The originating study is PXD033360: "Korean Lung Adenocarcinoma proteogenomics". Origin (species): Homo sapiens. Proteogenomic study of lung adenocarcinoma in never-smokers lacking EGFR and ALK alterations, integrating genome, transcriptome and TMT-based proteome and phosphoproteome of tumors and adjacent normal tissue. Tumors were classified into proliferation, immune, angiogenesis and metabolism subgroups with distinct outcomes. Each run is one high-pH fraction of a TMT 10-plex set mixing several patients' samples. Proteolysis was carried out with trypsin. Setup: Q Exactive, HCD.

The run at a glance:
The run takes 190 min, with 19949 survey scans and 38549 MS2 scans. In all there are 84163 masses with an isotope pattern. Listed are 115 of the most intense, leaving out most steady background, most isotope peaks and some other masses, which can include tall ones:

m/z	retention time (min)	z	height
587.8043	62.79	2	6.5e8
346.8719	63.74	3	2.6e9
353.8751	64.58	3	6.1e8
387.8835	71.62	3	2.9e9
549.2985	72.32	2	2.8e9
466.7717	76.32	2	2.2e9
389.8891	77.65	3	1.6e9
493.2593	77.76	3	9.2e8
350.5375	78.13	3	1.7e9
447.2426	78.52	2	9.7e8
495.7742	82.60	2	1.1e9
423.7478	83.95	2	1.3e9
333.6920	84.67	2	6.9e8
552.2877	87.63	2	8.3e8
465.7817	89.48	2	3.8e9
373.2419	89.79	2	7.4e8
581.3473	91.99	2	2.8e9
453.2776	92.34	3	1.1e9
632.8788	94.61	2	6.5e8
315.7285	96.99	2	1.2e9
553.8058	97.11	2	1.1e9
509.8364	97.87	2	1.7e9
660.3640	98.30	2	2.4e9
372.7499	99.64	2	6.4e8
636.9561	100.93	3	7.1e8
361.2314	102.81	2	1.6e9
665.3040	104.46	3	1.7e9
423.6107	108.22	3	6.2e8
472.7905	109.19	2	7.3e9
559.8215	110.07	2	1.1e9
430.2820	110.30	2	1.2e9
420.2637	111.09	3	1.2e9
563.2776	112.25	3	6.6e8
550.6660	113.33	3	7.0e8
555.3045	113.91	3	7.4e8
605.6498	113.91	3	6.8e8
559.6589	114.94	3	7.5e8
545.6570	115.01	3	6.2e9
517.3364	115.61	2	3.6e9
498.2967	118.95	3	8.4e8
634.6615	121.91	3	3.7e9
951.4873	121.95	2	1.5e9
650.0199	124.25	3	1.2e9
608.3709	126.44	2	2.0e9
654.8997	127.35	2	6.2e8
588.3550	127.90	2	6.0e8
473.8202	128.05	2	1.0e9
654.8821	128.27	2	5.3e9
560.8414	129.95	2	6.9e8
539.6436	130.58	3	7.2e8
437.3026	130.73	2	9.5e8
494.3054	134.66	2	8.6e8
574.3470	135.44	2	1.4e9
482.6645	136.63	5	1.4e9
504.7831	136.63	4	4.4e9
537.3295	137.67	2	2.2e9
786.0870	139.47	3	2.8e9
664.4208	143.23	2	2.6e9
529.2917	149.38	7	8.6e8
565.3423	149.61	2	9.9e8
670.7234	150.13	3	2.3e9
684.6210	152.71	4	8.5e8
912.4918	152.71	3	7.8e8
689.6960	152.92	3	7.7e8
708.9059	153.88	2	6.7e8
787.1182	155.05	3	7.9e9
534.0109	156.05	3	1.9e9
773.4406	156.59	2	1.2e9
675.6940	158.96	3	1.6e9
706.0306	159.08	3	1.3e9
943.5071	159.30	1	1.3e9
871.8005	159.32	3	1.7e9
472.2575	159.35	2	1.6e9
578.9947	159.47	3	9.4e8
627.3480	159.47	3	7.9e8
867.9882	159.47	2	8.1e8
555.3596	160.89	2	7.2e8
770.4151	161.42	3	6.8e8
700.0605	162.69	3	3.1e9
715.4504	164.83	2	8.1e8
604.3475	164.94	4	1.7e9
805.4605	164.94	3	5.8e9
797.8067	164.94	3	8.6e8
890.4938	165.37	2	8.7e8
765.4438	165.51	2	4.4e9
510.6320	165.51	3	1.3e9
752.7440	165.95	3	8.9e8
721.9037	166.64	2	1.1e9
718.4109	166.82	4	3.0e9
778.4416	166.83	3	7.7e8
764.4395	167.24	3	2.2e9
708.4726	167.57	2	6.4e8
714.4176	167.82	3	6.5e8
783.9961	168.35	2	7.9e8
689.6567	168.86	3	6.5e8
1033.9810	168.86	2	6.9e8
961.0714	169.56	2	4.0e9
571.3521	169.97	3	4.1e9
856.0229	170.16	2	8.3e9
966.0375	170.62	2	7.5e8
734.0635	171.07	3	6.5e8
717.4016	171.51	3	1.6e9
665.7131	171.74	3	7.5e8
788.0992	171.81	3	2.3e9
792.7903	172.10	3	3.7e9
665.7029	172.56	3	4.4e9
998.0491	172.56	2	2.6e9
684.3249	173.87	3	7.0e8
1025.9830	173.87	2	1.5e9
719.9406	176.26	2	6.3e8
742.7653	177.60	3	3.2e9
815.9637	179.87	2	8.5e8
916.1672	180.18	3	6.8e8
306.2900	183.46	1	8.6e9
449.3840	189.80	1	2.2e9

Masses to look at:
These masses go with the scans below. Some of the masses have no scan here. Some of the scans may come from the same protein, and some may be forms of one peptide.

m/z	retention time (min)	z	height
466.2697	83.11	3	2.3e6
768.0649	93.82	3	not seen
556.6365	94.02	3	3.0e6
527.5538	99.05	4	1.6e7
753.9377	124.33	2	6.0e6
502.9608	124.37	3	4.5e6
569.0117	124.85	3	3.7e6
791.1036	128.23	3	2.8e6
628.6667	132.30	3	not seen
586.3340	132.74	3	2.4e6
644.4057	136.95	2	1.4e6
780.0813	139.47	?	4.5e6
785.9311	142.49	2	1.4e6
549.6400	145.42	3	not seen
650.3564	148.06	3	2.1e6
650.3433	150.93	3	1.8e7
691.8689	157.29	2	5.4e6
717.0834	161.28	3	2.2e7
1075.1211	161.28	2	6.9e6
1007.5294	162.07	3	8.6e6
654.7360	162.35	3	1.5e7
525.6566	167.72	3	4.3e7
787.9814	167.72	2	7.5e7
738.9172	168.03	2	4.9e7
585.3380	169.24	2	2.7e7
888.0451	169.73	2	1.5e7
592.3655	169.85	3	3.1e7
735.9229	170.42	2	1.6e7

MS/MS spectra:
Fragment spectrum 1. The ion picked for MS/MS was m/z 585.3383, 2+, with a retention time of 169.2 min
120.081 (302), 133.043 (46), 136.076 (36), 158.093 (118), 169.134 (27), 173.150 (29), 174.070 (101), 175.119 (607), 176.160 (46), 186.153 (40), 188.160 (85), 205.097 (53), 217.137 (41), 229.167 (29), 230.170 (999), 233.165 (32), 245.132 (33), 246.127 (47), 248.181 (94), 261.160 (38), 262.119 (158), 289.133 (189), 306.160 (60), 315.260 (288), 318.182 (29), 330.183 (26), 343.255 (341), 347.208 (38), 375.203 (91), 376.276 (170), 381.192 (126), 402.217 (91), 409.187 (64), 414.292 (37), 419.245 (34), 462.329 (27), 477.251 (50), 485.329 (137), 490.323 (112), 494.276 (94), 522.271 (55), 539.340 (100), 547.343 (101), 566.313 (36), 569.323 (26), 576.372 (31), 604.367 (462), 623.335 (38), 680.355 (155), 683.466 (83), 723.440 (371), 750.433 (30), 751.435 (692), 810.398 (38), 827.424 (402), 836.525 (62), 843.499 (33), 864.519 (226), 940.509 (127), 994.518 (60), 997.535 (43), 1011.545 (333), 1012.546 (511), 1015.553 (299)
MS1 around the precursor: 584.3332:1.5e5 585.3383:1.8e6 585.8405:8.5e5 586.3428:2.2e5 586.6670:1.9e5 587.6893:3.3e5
Labelled peaks:
175.119: y1 +R
306.160: y2 +M
419.245: y3 +L
566.313: y4 +F
623.335: y5 +G
680.355: y6 +G
827.424: y7 +F
343.255: b1 +[TMT6plex]-I
490.323: b2 +F
547.343: b3 +G
604.367: b4 +G
751.435: b5 +F
864.519: b6 +L
158.093: y1-NH3
289.133: y2-NH3
402.217: y3-NH3
810.398: y7-NH3
315.260: a1
462.329: a2
576.372: a4
723.440: a5
836.525: a6
205.097: FG internal
217.137: LM-CO internal
233.165: FL-CO internal
245.132: LM internal
261.160: FL internal
262.119: FGG internal
318.182: GFL internal
375.203: GGFL internal
409.187: FGGF internal
120.081: immonium F
230.170: intact tag
Leading candidate: [TMT6plex]-IFGGFLMR [very high, 99%]

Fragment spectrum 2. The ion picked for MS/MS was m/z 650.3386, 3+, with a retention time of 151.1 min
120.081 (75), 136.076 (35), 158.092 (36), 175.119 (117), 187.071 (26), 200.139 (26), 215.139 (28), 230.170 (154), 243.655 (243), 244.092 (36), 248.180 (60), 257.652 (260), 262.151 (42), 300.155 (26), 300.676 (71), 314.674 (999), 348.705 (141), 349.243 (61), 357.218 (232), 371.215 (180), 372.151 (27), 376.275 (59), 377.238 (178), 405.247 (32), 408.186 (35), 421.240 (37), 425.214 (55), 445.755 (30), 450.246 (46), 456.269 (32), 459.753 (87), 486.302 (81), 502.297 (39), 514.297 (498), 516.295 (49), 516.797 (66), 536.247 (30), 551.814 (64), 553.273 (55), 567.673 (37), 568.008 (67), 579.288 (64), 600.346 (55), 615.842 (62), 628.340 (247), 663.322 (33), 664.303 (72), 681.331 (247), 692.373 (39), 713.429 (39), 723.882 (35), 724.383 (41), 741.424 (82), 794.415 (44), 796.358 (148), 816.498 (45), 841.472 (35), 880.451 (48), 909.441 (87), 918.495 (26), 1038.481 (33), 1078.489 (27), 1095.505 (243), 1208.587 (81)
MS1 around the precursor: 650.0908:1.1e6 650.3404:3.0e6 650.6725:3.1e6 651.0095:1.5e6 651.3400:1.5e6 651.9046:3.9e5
Labelled peaks:
175.119: y1 +R
262.151: y2 +S
425.214: y3 +Y
553.273: y4 +Q
681.331: y5 +Q
796.358: y6 +D
909.441: y7 +I
1038.481: y8 +E
1095.505: y9 +G
1208.587: y10 +L
377.238: b1 +[TMT6plex]-F
514.297: b2 +H
257.652: b2++
628.340: b3 +N
314.674: b3++
741.424: b4 +L
371.215: b4++
456.269: b6++ +LG
158.092: y1-NH3
408.186: y3-NH3
536.247: y4-NH3
663.322: y5-H2O
664.303: y5-NH3
1078.489: y9-NH3
349.243: a1
486.302: a2
600.346: a3
713.429: a4
187.071: GE internal
244.092: DQ internal
300.155: LGE internal
372.151: DQQ internal
120.081: immonium F
136.076: immonium Y
230.170: intact tag
Leading candidate: [TMT6plex]-FHNLLGEIDQQYSR [very high, 99%]

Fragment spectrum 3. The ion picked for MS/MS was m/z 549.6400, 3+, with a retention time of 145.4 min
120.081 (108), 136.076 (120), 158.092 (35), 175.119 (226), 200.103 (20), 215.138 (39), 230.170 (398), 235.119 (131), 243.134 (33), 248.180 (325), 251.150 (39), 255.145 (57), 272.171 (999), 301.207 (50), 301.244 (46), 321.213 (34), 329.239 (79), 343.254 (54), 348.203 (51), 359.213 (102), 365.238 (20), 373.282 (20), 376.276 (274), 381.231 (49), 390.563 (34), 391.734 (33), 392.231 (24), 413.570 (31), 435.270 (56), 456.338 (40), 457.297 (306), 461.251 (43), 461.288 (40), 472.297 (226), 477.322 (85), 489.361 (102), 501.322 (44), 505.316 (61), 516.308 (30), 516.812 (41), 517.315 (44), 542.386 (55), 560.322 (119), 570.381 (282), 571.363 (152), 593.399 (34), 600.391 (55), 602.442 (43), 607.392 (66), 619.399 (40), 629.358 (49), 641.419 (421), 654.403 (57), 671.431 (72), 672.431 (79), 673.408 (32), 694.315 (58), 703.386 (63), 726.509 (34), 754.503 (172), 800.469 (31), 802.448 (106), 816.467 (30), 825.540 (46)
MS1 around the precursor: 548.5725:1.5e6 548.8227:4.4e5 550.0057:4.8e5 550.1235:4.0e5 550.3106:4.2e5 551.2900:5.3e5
Labelled peaks:
175.119: y1 +R
272.171: y2 +P
694.315: y6
329.239: b1 +[TMT6plex]-V
457.297: b2 +Q
570.381: b3 +I
641.419: b4 +A
754.503: b5 +L
825.540: b6 +A
158.092: y1-NH3
255.145: y2-NH3
301.244: a1
542.386: a3
726.509: a5
200.103: AQ internal
136.076: immonium Y
230.170: intact tag
Leading candidate: [TMT6plex]-VQIALAQYSGDPR [very high, 99%]

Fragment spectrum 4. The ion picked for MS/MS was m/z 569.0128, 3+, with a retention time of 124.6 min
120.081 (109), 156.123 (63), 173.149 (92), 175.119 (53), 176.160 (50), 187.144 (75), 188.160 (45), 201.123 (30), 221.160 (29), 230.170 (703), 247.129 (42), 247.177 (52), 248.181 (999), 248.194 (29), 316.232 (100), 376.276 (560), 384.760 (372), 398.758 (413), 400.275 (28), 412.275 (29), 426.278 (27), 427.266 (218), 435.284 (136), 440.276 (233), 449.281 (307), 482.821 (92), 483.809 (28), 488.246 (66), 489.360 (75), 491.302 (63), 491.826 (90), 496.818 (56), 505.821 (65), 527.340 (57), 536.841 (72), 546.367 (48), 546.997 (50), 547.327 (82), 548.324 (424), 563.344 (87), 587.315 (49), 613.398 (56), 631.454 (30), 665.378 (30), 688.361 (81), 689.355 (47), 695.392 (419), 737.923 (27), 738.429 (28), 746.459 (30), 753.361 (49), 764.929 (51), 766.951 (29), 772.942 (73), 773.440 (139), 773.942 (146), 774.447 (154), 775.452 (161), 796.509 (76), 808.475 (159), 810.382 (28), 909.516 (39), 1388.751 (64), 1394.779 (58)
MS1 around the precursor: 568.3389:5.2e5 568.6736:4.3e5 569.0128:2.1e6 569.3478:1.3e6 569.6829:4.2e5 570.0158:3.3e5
Labelled peaks:
376.276: y1 +K[TMT6plex]
489.360: y2 +I
746.459: y4 +QE
587.315: b3 +[TMT6plex]-NGW
688.361: b4 +T
230.170: intact tag
Leading candidate: [TMT6plex]-NGWTLRQEIK[TMT6plex] picked at isotope +2 [low, 50%]; another sequence or form [low, 50%]

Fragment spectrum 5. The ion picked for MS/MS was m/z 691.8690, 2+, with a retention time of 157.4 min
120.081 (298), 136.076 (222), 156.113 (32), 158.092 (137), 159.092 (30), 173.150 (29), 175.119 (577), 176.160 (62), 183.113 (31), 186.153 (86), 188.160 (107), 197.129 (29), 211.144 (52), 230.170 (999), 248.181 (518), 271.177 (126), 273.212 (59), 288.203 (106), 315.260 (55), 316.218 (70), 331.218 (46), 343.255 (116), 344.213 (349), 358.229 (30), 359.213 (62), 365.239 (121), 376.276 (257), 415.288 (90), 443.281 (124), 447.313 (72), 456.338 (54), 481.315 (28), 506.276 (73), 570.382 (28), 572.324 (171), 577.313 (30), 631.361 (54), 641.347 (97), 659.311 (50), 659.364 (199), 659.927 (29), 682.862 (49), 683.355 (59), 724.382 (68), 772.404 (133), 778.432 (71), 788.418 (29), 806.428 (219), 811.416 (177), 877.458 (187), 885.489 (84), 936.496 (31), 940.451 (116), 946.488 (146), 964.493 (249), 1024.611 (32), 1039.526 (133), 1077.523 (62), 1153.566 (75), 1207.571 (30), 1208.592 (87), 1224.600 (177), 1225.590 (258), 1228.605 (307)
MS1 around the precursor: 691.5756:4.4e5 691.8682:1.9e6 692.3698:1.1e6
Labelled peaks:
175.119: y1 +R
288.203: y2 +L
506.276: y4 +SM
577.313: y5 +A
724.382: y6 +F
811.416: y7 +S
940.451: y8 +E
1039.526: y9 +V
344.213: b1 +[TMT6plex]-N
443.281: b2 +V
572.324: b3 +E
806.428: b5 +SF
877.458: b6 +A
964.493: b7 +S
158.092: y1-NH3
271.177: y2-NH3
641.347: b4-H2O
788.418: b5-H2O
946.488: b7-H2O
1077.523: b8-H2O
316.218: a1
415.288: a2
778.432: a5
936.496: a7
682.862: precursor-H2O++
683.355: precursor-NH3++
120.081: immonium F
230.170: intact tag
Leading candidate: [TMT6plex]-NVESFASMLR [very high, 99%]

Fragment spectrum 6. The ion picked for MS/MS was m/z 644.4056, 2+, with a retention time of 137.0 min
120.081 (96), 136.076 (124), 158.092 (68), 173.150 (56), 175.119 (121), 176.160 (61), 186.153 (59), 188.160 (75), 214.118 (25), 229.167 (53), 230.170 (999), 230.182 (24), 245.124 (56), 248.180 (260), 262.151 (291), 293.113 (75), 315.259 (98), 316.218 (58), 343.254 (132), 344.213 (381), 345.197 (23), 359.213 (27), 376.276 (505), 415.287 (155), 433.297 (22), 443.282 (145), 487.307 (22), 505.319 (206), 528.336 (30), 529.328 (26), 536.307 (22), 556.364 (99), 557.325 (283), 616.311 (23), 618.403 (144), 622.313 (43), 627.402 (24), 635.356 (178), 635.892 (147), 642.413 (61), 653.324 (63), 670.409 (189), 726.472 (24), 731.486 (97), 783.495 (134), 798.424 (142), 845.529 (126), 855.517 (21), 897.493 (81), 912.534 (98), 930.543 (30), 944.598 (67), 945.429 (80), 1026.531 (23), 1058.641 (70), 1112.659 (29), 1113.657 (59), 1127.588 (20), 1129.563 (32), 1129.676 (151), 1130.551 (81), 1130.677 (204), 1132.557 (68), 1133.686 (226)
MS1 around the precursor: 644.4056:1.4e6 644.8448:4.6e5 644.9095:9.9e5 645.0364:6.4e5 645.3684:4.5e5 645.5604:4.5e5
Labelled peaks:
376.276: y1 +K[TMT6plex]
505.319: y2 +E
618.403: y3 +L
731.486: y4 +L
845.529: y5 +N
944.598: y6 +V
344.213: b1 +[TMT6plex]-N
443.282: b2 +V
557.325: b3 +N
670.409: b4 +L
783.495: b5 +L
912.534: b6 +E
487.307: y2-H2O
316.218: a1
415.287: a2
529.328: a3
642.413: a4
635.892: precursor-NH3++
230.170: intact tag
Leading candidate: [TMT6plex]-NVNLLEK[TMT6plex] [very high, 99%]
Another precursor seems to contribute: [TMT6plex]-IYEYVESR (2+), giving y1 175.119, y2 262.151, b3 635.356, y5 653.324, b4 798.424, b5 897.493, y7 945.429, b6 1026.531

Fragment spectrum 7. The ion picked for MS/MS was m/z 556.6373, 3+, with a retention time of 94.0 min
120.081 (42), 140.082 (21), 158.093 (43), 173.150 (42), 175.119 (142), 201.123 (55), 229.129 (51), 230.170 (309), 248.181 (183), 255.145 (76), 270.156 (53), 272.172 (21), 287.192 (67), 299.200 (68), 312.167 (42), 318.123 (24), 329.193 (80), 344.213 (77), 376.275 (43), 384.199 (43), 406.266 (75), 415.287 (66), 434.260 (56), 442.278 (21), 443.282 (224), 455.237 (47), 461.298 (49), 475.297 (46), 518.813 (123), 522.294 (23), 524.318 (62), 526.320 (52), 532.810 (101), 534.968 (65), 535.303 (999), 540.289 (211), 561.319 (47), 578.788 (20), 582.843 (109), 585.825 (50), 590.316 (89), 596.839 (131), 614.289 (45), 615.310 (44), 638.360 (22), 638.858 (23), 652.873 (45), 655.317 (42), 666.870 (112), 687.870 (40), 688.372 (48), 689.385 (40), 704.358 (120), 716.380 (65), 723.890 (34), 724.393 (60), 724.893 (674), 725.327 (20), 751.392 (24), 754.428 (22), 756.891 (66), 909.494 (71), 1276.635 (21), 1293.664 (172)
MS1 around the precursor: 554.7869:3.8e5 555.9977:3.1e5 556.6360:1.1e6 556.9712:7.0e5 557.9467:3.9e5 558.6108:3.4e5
Labelled peaks:
175.119: y1 +R
272.172: y2 +P
329.193: y3 +G
287.192: b1 +[TMT6plex]-G
434.260: b2 +F
535.303: b3 +T
475.297: b5++ +GK[TMT6plex]
532.810: b6++ +D
561.319: b7++ +G
596.839: b8++ +A
158.093: y1-NH3
255.145: y2-NH3
312.167: y3-NH3
540.289: y6-CH4SO
655.317: y7-CH4SO
406.266: a2
120.081: immonium F
230.170: intact tag
Leading candidate: [TMT6plex]-GFTGK[TMT6plex]DGAM[Oxidation]GPR [very high, 99%]

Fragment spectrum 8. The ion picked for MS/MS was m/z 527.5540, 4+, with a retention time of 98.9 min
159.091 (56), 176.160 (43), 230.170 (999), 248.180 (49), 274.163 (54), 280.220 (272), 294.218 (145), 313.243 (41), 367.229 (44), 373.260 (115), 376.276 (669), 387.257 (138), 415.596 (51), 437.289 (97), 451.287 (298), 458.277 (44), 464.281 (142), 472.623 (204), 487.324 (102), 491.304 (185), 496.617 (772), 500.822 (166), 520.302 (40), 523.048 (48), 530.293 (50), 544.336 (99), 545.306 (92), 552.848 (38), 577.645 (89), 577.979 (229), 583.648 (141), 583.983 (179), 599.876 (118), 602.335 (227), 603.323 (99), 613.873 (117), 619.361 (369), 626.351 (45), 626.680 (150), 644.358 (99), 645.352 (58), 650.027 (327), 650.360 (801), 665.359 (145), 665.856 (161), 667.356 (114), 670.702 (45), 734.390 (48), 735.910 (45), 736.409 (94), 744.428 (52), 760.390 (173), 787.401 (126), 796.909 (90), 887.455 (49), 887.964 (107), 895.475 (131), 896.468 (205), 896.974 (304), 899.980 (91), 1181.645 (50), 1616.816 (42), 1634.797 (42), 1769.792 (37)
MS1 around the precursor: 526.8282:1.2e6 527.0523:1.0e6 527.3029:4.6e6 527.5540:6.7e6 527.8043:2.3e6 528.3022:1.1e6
Labelled peaks:
376.276: y1 +K[TMT6plex]
491.304: y2 +D
619.361: y3 +Q
734.390: y4 +D
603.323: y8++
667.356: y9++ +Q
760.390: y10++ +W
294.218: b1++ +[TMT6plex]-K[TMT6plex]
387.257: b2++ +W
451.287: b3++ +Q
500.822: b4++ +V
544.336: b5++ +S
458.277: b7+++ +RE
744.428: b8++ +D
496.617: b8+++
577.645: b10+++ +QD
602.335: y3-NH3
613.873: b6-NH3++
735.910: b8-NH3++
523.048: precursor-NH3++++
159.091: immonium W
230.170: intact tag
577.979: b10+++ M+1
736.409: b8-NH3++ M+1
Leading candidate: [TMT6plex]-K[TMT6plex]WQVSREDQDK[TMT6plex] picked at isotope +1 [very high, 99%]

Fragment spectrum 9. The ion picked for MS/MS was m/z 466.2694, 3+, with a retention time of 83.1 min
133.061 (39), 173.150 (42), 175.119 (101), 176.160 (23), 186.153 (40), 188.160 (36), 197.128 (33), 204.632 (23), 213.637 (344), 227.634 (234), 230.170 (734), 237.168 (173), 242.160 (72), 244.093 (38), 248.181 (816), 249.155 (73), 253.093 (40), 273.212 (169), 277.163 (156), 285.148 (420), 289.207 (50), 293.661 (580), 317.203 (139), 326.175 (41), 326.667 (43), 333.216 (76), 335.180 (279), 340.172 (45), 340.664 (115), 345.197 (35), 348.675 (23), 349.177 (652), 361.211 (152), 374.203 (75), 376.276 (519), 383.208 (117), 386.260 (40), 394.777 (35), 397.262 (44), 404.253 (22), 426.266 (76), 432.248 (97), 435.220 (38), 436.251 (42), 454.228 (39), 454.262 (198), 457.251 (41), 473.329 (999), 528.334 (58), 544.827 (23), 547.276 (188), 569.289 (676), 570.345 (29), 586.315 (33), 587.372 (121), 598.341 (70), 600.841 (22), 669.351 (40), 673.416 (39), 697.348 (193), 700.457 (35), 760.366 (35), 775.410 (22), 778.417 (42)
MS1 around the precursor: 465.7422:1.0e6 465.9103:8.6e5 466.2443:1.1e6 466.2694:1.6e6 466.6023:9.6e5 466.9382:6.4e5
Labelled peaks:
376.276: y1 +K[TMT6plex]
473.329: y2 +P
237.168: y2++
587.372: y3 +N
700.457: y4 +L
317.203: b1 +[TMT6plex]-S
454.262: b2 +H
227.634: b2++
569.289: b3 +D
285.148: b3++
697.348: b4 +Q
349.177: b4++
570.345: y3-NH3
436.251: b2-H2O
340.172: b4-H2O++
340.664: b4-NH3++
454.228: b6-NH3++
289.207: a1
426.266: a2
669.351: a4
244.093: DQ internal
253.093: HD internal
230.170: intact tag
Leading candidate: [TMT6plex]-SHDQLNPK[TMT6plex] [very high, 99%]

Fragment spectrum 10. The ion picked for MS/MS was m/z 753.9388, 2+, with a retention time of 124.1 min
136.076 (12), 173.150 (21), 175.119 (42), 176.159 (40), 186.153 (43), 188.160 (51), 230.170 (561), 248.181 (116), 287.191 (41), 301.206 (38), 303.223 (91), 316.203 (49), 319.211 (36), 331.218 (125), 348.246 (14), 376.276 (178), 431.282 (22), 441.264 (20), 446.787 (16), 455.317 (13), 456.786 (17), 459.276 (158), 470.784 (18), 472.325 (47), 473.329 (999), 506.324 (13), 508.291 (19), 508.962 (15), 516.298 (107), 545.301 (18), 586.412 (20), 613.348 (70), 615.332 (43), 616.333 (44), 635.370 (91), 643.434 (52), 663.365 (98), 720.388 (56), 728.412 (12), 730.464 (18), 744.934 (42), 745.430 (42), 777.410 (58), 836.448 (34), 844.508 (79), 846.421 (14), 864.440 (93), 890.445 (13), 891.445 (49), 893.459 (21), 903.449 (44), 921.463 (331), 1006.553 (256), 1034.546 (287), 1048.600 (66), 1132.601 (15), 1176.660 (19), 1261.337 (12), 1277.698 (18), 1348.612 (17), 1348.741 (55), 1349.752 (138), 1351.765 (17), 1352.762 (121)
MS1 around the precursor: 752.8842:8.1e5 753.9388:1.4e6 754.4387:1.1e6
Labelled peaks:
376.276: y1 +K[TMT6plex]
473.329: y2 +P
586.412: y3 +I
643.434: y4 +G
730.464: y5 +S
844.508: y7 +GG
1048.600: y9 +GF
1176.660: y10 +Q
331.218: b1 +[TMT6plex]-T
459.276: b2 +Q
516.298: b3 +G
663.365: b4 +F
720.388: b5 +G
777.410: b6 +G
864.440: b7 +S
921.463: b8 +G
1034.546: b9 +I
455.317: y2-H2O
441.264: b2-H2O
903.449: b8-H2O
303.223: a1
431.282: a2
635.370: a4
836.448: a7
1006.553: a9
744.934: precursor-H2O++
745.430: precursor-NH3++
230.170: intact tag
Leading candidate: [TMT6plex]-TQGFGGSGIPK[TMT6plex] [very high, 99%]

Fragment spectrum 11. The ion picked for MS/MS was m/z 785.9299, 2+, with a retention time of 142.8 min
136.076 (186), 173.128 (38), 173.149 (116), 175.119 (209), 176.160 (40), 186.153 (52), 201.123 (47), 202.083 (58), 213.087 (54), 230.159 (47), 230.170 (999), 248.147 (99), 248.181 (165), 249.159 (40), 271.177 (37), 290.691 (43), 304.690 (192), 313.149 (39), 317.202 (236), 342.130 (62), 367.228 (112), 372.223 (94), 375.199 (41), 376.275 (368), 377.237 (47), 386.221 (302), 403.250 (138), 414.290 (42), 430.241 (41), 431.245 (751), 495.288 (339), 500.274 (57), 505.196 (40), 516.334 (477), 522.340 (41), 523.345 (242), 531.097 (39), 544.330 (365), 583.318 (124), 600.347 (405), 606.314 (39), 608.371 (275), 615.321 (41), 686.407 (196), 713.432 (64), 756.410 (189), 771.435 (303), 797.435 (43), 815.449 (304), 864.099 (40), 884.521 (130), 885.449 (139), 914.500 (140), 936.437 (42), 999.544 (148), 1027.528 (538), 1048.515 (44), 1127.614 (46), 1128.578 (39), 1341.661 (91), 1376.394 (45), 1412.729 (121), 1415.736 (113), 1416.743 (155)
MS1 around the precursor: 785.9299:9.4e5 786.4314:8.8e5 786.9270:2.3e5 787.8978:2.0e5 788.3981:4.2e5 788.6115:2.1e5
Labelled peaks:
376.275: y1 +K[TMT6plex]
523.345: y2 +F
686.407: y3 +Y
815.449: y4 +E
1027.528: y6 +PD
317.202: b1 +[TMT6plex]-S
431.245: b2 +N
544.330: b3 +I
756.410: b5 +PD
885.449: b6 +E
1048.515: b7 +Y
797.435: y4-H2O
403.250: a2
516.334: a3
213.087: PD internal
342.130: PDE internal
505.196: PDEY internal
136.076: immonium Y
230.170: intact tag
Leading candidate: [TMT6plex]-SNIPDEYFK[TMT6plex] [very high, 99%]

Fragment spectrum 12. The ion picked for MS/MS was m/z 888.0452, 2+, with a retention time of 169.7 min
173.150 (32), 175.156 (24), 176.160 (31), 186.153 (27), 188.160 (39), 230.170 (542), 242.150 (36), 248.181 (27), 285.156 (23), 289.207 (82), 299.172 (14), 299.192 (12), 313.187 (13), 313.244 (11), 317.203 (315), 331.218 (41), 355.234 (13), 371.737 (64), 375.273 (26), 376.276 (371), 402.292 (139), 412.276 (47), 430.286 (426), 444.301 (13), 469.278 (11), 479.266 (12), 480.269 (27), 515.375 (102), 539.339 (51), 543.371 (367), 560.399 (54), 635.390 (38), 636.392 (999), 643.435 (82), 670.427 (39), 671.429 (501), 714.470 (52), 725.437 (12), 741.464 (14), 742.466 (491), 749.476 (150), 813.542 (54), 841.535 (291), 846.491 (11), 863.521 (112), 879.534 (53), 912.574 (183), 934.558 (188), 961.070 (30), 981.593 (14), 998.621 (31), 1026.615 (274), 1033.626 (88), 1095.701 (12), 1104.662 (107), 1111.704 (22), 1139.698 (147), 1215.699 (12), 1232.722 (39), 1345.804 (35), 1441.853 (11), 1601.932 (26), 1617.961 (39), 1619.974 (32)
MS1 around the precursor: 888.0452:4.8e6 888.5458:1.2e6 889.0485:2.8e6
Labelled peaks:
376.276: y1 +K[TMT6plex]
539.339: y2 +Y
636.392: y3 +P
749.476: y4 +L
863.521: y5 +N
934.558: y6 +A
1033.626: y7 +V
1104.662: y8 +A
1232.722: y9 +Q
1345.804: y10 +L
317.203: b1 +[TMT6plex]-S
430.286: b2 +L
543.371: b3 +L
671.429: b4 +Q
742.466: b5 +A
841.535: b6 +V
912.574: b7 +A
1026.615: b8 +N
1139.698: b9 +L
846.491: y5-NH3
1215.699: y9-NH3
1441.853: y11-NH3
412.276: b2-H2O
725.437: b5-NH3
289.207: a1
402.292: a2
515.375: a3
643.435: a4
714.470: a5
813.542: a6
998.621: a8
1111.704: a9
879.534: precursor-NH3++
242.150: LQ internal
285.156: VAN internal
299.172: QAV internal
313.187: LQA internal
355.234: LLQ internal
230.170: intact tag
Leading candidate: [TMT6plex]-SLLQAVANLPYK[TMT6plex] [very high, 99%]

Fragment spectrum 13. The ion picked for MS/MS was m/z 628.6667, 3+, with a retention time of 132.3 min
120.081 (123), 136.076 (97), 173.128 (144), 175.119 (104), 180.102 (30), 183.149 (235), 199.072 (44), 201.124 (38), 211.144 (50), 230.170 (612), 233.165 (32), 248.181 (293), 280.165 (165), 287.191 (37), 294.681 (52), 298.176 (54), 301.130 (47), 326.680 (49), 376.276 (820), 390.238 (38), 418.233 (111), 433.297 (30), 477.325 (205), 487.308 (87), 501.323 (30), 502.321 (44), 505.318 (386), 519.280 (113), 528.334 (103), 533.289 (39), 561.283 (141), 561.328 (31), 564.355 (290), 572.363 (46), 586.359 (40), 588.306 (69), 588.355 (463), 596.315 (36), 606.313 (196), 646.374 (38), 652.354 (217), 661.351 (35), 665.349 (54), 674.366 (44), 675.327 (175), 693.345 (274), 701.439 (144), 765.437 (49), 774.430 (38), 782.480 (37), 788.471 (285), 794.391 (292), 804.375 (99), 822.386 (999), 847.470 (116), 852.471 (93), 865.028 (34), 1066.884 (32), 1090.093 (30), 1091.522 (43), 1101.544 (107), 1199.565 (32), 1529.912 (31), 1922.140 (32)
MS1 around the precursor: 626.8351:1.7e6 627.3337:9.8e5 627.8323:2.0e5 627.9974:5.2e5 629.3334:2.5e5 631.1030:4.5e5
Labelled peaks:
376.276: y1 +K[TMT6plex]
505.318: y2 +E
652.354: y3 +M[Oxidation]
326.680: y3++
765.437: y4 +I
852.471: y5 +S
287.191: b1 +[TMT6plex]-G
418.233: b2 +M
519.280: b3 +T
606.313: b4 +S
693.345: b5 +S
822.386: b6 +E
487.308: y2-H2O
588.355: y3-CH4SO
294.681: y3-CH4SO++
701.439: y4-CH4SO
788.471: y5-CH4SO
588.306: b4-H2O
804.375: b6-H2O
1101.544: b9-H2O
390.238: a2
665.349: a5
794.391: a6
173.128: IS-CO internal
183.149: PI-CO internal
201.124: IS internal
211.144: PI internal
280.165: PIS-H2O internal
298.176: PIS internal
230.170: intact tag
Leading candidate: [TMT6plex]-GMTSSEPISIM[Oxidation]EK[TMT6plex] [very high, 99%]

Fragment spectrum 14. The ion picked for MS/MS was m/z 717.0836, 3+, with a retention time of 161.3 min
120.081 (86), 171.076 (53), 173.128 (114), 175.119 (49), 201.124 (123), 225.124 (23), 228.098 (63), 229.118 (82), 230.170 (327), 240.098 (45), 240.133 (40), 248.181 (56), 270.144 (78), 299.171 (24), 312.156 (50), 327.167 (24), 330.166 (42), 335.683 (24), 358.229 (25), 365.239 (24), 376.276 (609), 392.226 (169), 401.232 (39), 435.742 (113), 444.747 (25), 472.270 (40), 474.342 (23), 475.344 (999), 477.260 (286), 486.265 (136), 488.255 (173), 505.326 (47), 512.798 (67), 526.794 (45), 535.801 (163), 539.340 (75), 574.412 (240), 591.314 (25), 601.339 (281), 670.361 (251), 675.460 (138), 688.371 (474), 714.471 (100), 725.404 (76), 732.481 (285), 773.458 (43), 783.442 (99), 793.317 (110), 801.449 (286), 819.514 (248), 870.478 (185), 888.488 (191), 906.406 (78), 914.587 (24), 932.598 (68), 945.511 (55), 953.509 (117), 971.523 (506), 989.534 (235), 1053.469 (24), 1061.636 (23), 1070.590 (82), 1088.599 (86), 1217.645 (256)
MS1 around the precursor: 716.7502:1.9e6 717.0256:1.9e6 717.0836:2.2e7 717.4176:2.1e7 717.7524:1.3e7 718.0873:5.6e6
Labelled peaks:
376.276: y1 +K[TMT6plex]
475.344: y2 +V
574.412: y3 +V
675.460: y4 +T
732.481: y5 +G
819.514: y6 +S
932.598: y7 +L
1061.636: y8 +E
488.255: b2 +[TMT6plex]-EE
601.339: b3 +I
688.371: b4 +S
801.449: b5 +L
888.488: b6 +S
989.534: b7 +T
1088.599: b8 +V
1217.645: b9 +E
714.471: y5-H2O
358.229: y5-NH3++
914.587: y7-H2O
670.361: b4-H2O
783.442: b5-H2O
870.478: b6-H2O
971.523: b7-H2O
1070.590: b8-H2O
773.458: a5
173.128: IS-CO internal
201.124: IS internal
229.118: VE internal
312.156: EIS-H2O internal
330.166: EIS internal
230.170: intact tag
Leading candidate: [TMT6plex]-EEISLSTVELSGTVVK[TMT6plex] [very high, 99%]

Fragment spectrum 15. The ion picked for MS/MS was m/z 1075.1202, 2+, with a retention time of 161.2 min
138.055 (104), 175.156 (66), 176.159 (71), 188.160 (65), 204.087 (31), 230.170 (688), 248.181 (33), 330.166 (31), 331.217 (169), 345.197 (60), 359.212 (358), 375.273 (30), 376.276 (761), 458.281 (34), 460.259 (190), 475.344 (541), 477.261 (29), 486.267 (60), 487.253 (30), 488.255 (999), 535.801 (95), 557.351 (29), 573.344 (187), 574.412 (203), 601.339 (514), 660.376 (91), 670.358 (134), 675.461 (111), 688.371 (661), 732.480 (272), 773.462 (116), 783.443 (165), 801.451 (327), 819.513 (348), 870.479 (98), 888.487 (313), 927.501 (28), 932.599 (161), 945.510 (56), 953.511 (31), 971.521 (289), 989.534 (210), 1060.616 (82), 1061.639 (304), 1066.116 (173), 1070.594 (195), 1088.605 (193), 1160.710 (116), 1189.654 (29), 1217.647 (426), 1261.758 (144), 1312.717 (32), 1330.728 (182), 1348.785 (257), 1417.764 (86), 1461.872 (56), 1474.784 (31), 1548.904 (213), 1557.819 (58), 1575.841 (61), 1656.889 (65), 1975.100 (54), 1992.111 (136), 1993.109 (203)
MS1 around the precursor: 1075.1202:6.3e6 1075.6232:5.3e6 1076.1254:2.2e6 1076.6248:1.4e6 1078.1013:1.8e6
Same neutral mass as scan 14, in a different charge state and at about the same time. Shared peaks include scan 14's y1, y2, y3, y4, y5, y6, y7 and y8.
Labelled peaks:
376.276: y1 +K[TMT6plex]
475.344: y2 +V
574.412: y3 +V
675.461: y4 +T
732.480: y5 +G
819.513: y6 +S
932.599: y7 +L
1061.639: y8 +E
1160.710: y9 +V
1261.758: y10 +T
1348.785: y11 +S
1461.872: y12 +L
1548.904: y13 +S
359.212: b1 +[TMT6plex]-E
488.255: b2 +E
601.339: b3 +I
688.371: b4 +S
801.451: b5 +L
888.487: b6 +S
989.534: b7 +T
1088.605: b8 +V
1217.647: b9 +E
1330.728: b10 +L
1417.764: b11 +S
1474.784: b12 +G
1575.841: b13 +T
670.358: b4-H2O
783.443: b5-H2O
870.479: b6-H2O
971.521: b7-H2O
1070.594: b8-H2O
1312.717: b10-H2O
1557.819: b13-H2O
1656.889: b14-H2O
331.217: a1
460.259: a2
573.344: a3
660.376: a4
773.462: a5
1189.654: a9
1066.116: precursor-H2O++
330.166: EIS internal
230.170: intact tag
Leading candidate: [TMT6plex]-EEISLSTVELSGTVVK[TMT6plex] [very high, 99%]

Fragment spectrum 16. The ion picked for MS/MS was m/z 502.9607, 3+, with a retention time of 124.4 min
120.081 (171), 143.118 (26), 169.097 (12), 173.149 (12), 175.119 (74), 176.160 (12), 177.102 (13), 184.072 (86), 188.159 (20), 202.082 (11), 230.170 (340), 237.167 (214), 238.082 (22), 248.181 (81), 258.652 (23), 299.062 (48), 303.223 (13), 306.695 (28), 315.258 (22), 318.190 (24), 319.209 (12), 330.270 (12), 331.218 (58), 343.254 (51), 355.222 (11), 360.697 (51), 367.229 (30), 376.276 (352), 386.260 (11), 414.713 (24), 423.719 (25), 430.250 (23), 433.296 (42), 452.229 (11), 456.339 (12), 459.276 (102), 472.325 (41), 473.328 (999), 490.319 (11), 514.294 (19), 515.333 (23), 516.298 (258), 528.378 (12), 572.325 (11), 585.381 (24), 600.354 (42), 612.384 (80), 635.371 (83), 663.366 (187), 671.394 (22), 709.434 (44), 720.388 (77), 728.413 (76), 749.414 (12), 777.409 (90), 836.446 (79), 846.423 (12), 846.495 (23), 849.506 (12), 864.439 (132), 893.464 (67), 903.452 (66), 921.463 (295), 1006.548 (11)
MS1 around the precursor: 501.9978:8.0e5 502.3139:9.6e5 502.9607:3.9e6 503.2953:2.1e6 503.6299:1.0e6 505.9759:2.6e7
Same neutral mass as scan 10, at another charge and at about the same time. The peaks in common include that scan's b3, b4, b5, b6, b7, b8, y1 and y2.
Labelled peaks:
376.276: y1 +K[TMT6plex]
473.328: y2 +P
237.167: y2++
331.218: b1 +[TMT6plex]-T
459.276: b2 +Q
516.298: b3 +G
663.366: b4 +F
720.388: b5 +G
777.409: b6 +G
864.439: b7 +S
921.463: b8 +G
846.423: b7-H2O
903.452: b8-H2O
303.223: a1
635.371: a4
749.414: a6
836.446: a7
893.464: a8
184.072: GGS-H2O internal
202.082: GGS internal
120.081: immonium F
230.170: intact tag
Leading candidate: [TMT6plex]-TQGFGGSGIPK[TMT6plex] [very high, 99%]

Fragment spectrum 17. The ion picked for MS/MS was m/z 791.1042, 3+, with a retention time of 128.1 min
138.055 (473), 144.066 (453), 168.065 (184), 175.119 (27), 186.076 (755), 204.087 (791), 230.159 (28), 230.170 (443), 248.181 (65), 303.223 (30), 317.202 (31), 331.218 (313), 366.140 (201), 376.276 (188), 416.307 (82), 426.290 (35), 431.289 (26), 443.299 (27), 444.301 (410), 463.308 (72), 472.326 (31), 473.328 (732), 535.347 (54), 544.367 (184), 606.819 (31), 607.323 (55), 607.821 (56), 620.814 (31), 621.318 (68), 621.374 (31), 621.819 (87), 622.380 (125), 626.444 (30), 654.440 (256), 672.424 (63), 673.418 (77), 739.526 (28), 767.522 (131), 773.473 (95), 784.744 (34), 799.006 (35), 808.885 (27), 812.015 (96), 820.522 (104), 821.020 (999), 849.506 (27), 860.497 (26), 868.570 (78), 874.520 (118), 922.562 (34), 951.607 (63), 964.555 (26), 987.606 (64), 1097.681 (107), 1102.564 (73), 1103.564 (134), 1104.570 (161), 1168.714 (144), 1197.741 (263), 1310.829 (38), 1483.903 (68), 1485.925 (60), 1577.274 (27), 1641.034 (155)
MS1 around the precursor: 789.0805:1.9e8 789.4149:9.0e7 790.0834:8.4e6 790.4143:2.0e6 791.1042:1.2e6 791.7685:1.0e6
Labelled peaks:
376.276: y1 +K[TMT6plex]
473.328: y2 +P
544.367: y3 +A
672.424: y4 +Q
773.473: y5 +T
874.520: y6 +T
987.606: y7 +L
1197.741: y9 +PI
1310.829: y10 +L
331.218: b1 +[TMT6plex]-T
444.301: b2 +L
654.440: b4 +PI
767.522: b5 +L
868.570: b6 +T
1097.681: b8 +TQ
1168.714: b9 +A
426.290: b2-H2O
951.607: b7-H2O
303.223: a1
416.307: a2
626.444: a4
739.526: a5
138.055: ox HexNAc fragment
144.066: ox HexNAc fragment
168.065: ox HexNAc-2H2O
186.076: ox HexNAc-H2O
204.087: ox HexNAc
366.140: ox HexHexNAc
821.020: Y0++
922.562: Y1++
1641.034: Y0
230.170: intact tag
Leading candidate: [TMT6plex]-TLPILTTQAPK[TMT6plex], carrying O-linked sugar of composition HexNAc2Hex2 (+730.264 Da) at an undetermined site [high, 90%]

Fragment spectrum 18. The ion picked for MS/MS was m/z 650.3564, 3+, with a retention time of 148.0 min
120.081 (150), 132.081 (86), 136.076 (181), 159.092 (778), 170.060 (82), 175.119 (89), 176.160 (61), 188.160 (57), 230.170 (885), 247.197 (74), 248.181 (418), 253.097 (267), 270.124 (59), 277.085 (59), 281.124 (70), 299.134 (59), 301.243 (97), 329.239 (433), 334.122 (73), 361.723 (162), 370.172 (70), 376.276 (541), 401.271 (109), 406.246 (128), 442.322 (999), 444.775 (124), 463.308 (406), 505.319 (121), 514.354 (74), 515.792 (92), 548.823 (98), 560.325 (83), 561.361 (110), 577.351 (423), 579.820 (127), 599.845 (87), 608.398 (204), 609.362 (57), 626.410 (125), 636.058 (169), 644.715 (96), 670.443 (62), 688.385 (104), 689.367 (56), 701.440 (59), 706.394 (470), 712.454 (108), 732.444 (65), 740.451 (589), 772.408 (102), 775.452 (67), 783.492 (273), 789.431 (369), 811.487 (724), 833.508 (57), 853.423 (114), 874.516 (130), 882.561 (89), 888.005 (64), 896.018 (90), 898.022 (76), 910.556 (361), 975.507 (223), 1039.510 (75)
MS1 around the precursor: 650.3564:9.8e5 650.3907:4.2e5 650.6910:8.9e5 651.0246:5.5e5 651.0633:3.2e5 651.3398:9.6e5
Labelled peaks:
376.276: y1 +K[TMT6plex]
463.308: y2 +S
577.351: y3 +N
706.394: y4 +E
853.423: y5 +M[Oxidation]
1039.510: y6 +W
329.239: b1 +[TMT6plex]-V
442.322: b2 +L
626.410: b4 +PS
740.451: b5 +N
811.487: b6 +A
910.556: b7 +V
560.325: y3-NH3
688.385: y4-H2O
689.367: y4-NH3
789.431: y5-CH4SO
975.507: y6-CH4SO
608.398: b4-H2O
301.243: a1
712.454: a5
783.492: a6
882.561: a7
277.085: M[Oxidation]E internal
281.124: PSN-H2O internal
299.134: PSN internal
334.122: WM[Oxidation] internal
370.172: PSNA internal
159.092: immonium W
230.170: intact tag
Leading candidate: [TMT6plex]-VLPSNAVWM[Oxidation]ENSK[TMT6plex] [very high, 99%]

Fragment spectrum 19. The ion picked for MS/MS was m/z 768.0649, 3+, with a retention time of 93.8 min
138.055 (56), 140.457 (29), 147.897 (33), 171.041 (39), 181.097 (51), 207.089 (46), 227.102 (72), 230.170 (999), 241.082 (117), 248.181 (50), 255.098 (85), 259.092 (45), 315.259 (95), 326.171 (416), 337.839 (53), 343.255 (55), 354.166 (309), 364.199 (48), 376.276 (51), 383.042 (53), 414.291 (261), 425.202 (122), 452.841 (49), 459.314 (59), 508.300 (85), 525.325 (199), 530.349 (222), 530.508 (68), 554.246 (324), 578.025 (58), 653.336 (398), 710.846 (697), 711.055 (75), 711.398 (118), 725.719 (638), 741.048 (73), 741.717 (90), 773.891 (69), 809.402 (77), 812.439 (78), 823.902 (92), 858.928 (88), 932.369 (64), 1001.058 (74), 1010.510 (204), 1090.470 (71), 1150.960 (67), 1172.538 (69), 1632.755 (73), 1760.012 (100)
Labelled peaks: none made
Leading candidate: no peptide assigned

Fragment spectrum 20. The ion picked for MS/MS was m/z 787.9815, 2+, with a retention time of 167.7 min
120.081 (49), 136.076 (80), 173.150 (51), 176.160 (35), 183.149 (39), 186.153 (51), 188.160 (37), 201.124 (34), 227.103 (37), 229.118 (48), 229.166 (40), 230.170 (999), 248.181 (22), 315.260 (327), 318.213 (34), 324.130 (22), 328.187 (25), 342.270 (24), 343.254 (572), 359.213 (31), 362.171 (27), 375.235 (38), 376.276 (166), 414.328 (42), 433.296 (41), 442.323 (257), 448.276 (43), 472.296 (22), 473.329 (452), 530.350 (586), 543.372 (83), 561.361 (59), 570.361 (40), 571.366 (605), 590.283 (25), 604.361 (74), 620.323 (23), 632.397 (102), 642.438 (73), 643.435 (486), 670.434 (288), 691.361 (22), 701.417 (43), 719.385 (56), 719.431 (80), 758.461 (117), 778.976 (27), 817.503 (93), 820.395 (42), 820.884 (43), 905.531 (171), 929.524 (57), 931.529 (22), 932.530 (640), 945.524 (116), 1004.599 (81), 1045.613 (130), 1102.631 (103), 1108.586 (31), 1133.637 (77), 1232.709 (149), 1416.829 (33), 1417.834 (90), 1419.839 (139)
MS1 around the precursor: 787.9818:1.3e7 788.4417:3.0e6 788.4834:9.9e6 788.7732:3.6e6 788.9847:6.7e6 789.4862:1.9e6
Labelled peaks:
376.276: y1 +K[TMT6plex]
473.329: y2 +P
530.350: y3 +G
643.435: y4 +I
758.461: y5 +D
905.531: y6 +F
1004.599: y7 +V
1133.637: y8 +E
1232.709: y9 +V
343.254: b1 +[TMT6plex]-I
442.323: b2 +V
571.366: b3 +E
670.434: b4 +V
817.503: b5 +F
932.530: b6 +D
1045.613: b7 +I
1102.631: b8 +G
315.260: a1
414.328: a2
543.372: a3
642.438: a4
778.976: precursor-H2O++
201.124: VE-CO internal
229.118: VE internal
328.187: VEV internal
362.171: VFD internal
120.081: immonium F
230.170: intact tag
Leading candidate: [TMT6plex]-IVEVFDIGPK[TMT6plex] [very high, 99%]

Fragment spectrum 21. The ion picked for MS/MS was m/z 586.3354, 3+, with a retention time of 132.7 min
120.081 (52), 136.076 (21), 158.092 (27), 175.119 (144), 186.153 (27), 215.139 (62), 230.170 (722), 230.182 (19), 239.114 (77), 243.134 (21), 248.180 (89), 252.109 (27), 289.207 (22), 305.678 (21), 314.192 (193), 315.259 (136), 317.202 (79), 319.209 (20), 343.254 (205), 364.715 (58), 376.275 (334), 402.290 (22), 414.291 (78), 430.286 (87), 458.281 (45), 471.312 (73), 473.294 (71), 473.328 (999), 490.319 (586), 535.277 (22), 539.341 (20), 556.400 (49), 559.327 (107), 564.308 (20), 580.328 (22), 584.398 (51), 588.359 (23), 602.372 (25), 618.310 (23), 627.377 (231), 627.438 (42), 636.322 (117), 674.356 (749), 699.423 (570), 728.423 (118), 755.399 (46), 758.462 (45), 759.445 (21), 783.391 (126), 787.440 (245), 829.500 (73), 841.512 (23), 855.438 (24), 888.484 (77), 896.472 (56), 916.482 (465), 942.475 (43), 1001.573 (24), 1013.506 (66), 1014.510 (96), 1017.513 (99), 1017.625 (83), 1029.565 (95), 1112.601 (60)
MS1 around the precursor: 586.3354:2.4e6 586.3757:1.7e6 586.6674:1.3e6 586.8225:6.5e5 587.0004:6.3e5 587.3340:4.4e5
Labelled peaks:
376.275: y1 +K[TMT6plex]
490.319: y2 +N
627.377: y3 +H
314.192: y3++
728.423: y4 +T
364.715: y4++
841.512: y5 +L
317.202: b1 +[TMT6plex]-S
430.286: b2 +L
559.327: b3 +E
674.356: b4 +D
787.440: b5 +L
916.482: b6 +Q[Deamidated]
1029.565: b7 +L
473.294: y2-NH3
305.678: y3-NH3++
1112.601: b8-H2O
289.207: a1
402.290: a2
759.445: a5
888.484: a6
1001.573: a7
580.328: precursor-H2O+++
215.139: LT internal
239.114: TH internal
243.134: LE internal
252.109: HN internal
230.170: intact tag
Leading candidate: [TMT6plex]-SLEDLQ[Deamidated]LTHNK[TMT6plex] [very high, 99%]

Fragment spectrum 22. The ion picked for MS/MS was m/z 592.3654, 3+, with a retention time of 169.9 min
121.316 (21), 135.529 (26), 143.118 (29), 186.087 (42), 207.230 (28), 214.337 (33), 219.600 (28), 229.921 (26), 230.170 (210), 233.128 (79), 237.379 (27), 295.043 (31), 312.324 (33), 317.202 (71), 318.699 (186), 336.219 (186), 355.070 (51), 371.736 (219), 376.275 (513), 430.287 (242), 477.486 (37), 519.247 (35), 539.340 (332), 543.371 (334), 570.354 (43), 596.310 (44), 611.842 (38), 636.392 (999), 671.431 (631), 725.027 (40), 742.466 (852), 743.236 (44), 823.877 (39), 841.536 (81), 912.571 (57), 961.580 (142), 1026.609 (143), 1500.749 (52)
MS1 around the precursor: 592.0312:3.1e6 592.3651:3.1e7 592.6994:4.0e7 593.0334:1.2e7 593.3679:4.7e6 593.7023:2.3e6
The same neutral mass as scan 12, in a different charge state and at about the same time. Shared peaks include that scan's b4, b5, b6, b7, b8, y1, y2 and y3.
Labelled peaks:
376.275: y1 +K[TMT6plex]
539.340: y2 +Y
636.392: y3 +P
318.699: y3++
317.202: b1 +[TMT6plex]-S
430.287: b2 +L
543.371: b3 +L
671.431: b4 +Q
742.466: b5 +A
841.536: b6 +V
912.571: b7 +A
1026.609: b8 +N
186.087: AN internal
230.170: intact tag
Leading candidate: [TMT6plex]-SLLQAVANLPYK[TMT6plex] [very high, 99%]

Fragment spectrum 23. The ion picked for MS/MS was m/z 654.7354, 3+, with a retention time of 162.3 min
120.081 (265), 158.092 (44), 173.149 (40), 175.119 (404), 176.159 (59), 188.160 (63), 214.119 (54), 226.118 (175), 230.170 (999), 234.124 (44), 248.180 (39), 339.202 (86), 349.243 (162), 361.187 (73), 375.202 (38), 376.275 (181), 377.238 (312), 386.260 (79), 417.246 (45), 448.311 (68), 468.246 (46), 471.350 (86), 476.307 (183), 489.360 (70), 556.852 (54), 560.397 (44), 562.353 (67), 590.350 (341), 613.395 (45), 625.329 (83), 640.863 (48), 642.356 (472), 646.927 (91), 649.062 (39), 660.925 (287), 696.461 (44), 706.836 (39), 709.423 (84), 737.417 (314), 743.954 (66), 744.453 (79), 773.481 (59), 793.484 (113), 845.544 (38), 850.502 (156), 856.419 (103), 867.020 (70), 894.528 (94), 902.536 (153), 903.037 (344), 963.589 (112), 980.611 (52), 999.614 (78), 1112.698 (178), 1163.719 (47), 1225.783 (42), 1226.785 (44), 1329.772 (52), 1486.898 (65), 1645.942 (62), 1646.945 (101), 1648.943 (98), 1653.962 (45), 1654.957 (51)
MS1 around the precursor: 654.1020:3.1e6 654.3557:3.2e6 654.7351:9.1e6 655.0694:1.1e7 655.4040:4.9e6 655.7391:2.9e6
Labelled peaks:
175.119: y1 +R
417.246: y3 +LE
642.356: y5 +PQ
999.614: y6 +K[TMT6plex]
1112.698: y7 +L
556.852: y7++
1225.783: y8 +I
613.395: y8++
1486.898: y10 +NF
743.954: y10++
793.484: y11++ +V
377.238: b1 +[TMT6plex]-F
476.307: b2 +V
590.350: b3 +N
737.417: b4 +F
850.502: b5 +I
963.589: b6 +L
660.925: b7++ +K[TMT6plex]
773.481: b9++ +PQ
158.092: y1-NH3
625.329: y5-NH3
349.243: a1
448.311: a2
562.353: a3
709.423: a4
649.062: precursor-NH3+++
214.119: VN internal
226.118: PQ internal
339.202: PQL internal
361.187: VNF internal
375.202: NFI internal
468.246: PQLE internal
471.350: LK[TMT6plex] internal
696.461: LK[TMT6plex]PQ internal
120.081: immonium F
230.170: intact tag
744.453: y10++ M+1
1226.785: y8 M+1
Leading candidate: [TMT6plex]-FVNFILK[TMT6plex]PQLER [very high, 99%]

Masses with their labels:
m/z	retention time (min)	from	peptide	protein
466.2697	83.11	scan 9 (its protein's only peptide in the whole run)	[TMT6plex]-SHDQLNPK[TMT6plex]	DDX31 (rests on one peptide)
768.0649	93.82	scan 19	no label	-
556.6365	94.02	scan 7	[TMT6plex]-GFTGK[TMT6plex]DGAM[Oxidation]GPR	COL12A1
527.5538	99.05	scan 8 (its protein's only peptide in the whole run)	[TMT6plex]-K[TMT6plex]WQVSREDQDK[TMT6plex] picked at isotope +1	ACAT2 (rests on one peptide)
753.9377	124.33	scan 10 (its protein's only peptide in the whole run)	[TMT6plex]-TQGFGGSGIPK[TMT6plex]	SPINT1 (rests on one peptide)
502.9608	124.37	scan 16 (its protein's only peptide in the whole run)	[TMT6plex]-TQGFGGSGIPK[TMT6plex]	SPINT1 (rests on one peptide)
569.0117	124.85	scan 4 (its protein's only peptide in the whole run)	[TMT6plex]-NGWTLRQEIK[TMT6plex] picked at isotope +2 (only a guess)	OSBP, if the peptide is right (rests on one peptide)
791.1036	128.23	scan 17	[TMT6plex]-TLPILTTQAPK[TMT6plex] + O-linked sugar of composition HexNAc2Hex2 (+730.264 Da) (site open)	COL12A1
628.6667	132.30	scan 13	[TMT6plex]-GMTSSEPISIM[Oxidation]EK[TMT6plex]	COL12A1
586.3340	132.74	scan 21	[TMT6plex]-SLEDLQ[Deamidated]LTHNK[TMT6plex]	LUM
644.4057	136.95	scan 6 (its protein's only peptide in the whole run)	[TMT6plex]-NVNLLEK[TMT6plex]	SUPT20HL1 (or a close relative) (rests on one peptide)
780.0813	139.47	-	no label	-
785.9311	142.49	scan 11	[TMT6plex]-SNIPDEYFK[TMT6plex]	LUM
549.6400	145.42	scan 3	[TMT6plex]-VQIALAQYSGDPR	COL12A1
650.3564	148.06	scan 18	[TMT6plex]-VLPSNAVWM[Oxidation]ENSK[TMT6plex]	ACOT9
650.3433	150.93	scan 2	[TMT6plex]-FHNLLGEIDQQYSR	STAT3
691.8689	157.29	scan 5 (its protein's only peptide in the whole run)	[TMT6plex]-NVESFASMLR	MRPS28 (rests on one peptide)
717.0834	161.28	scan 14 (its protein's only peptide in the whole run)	[TMT6plex]-EEISLSTVELSGTVVK[TMT6plex]	PLEK2 (rests on one peptide)
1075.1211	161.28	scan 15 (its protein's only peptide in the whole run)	[TMT6plex]-EEISLSTVELSGTVVK[TMT6plex]	PLEK2 (rests on one peptide)
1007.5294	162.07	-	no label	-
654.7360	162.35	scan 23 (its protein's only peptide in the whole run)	[TMT6plex]-FVNFILK[TMT6plex]PQLER	SIGIRR (rests on one peptide)
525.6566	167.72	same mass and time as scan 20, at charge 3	[TMT6plex]-IVEVFDIGPK[TMT6plex]	COL12A1
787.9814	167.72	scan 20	[TMT6plex]-IVEVFDIGPK[TMT6plex]	COL12A1
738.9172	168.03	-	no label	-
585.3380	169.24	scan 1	[TMT6plex]-IFGGFLMR	ACOT9
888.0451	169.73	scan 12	[TMT6plex]-SLLQAVANLPYK[TMT6plex]	COL12A1
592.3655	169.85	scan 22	[TMT6plex]-SLLQAVANLPYK[TMT6plex]	COL12A1
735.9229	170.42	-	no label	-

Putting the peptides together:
- Scans 1 and 18: 2 peptides of Acyl-coenzyme A thioesterase 9, mitochondrial (ACOT9, Q9Y305). These scans cover residues 280-292 and 310-317 of its 439 residues.
- Scans 3, 7, 12, 13, 17, 20 and 22: 6 peptides of Collagen alpha-1(XII) chain (COL12A1, Q99715). These scans cover residues 409-421, 1225-1234, 1236-1248, 1261-1272, 1743-1753 and 2842-2853 of its 3063 residues.
- Scans 11 and 21: 2 peptides of Lumican (LUM, P51884). These scans cover residues 138-148 and 218-226 of its 338 residues.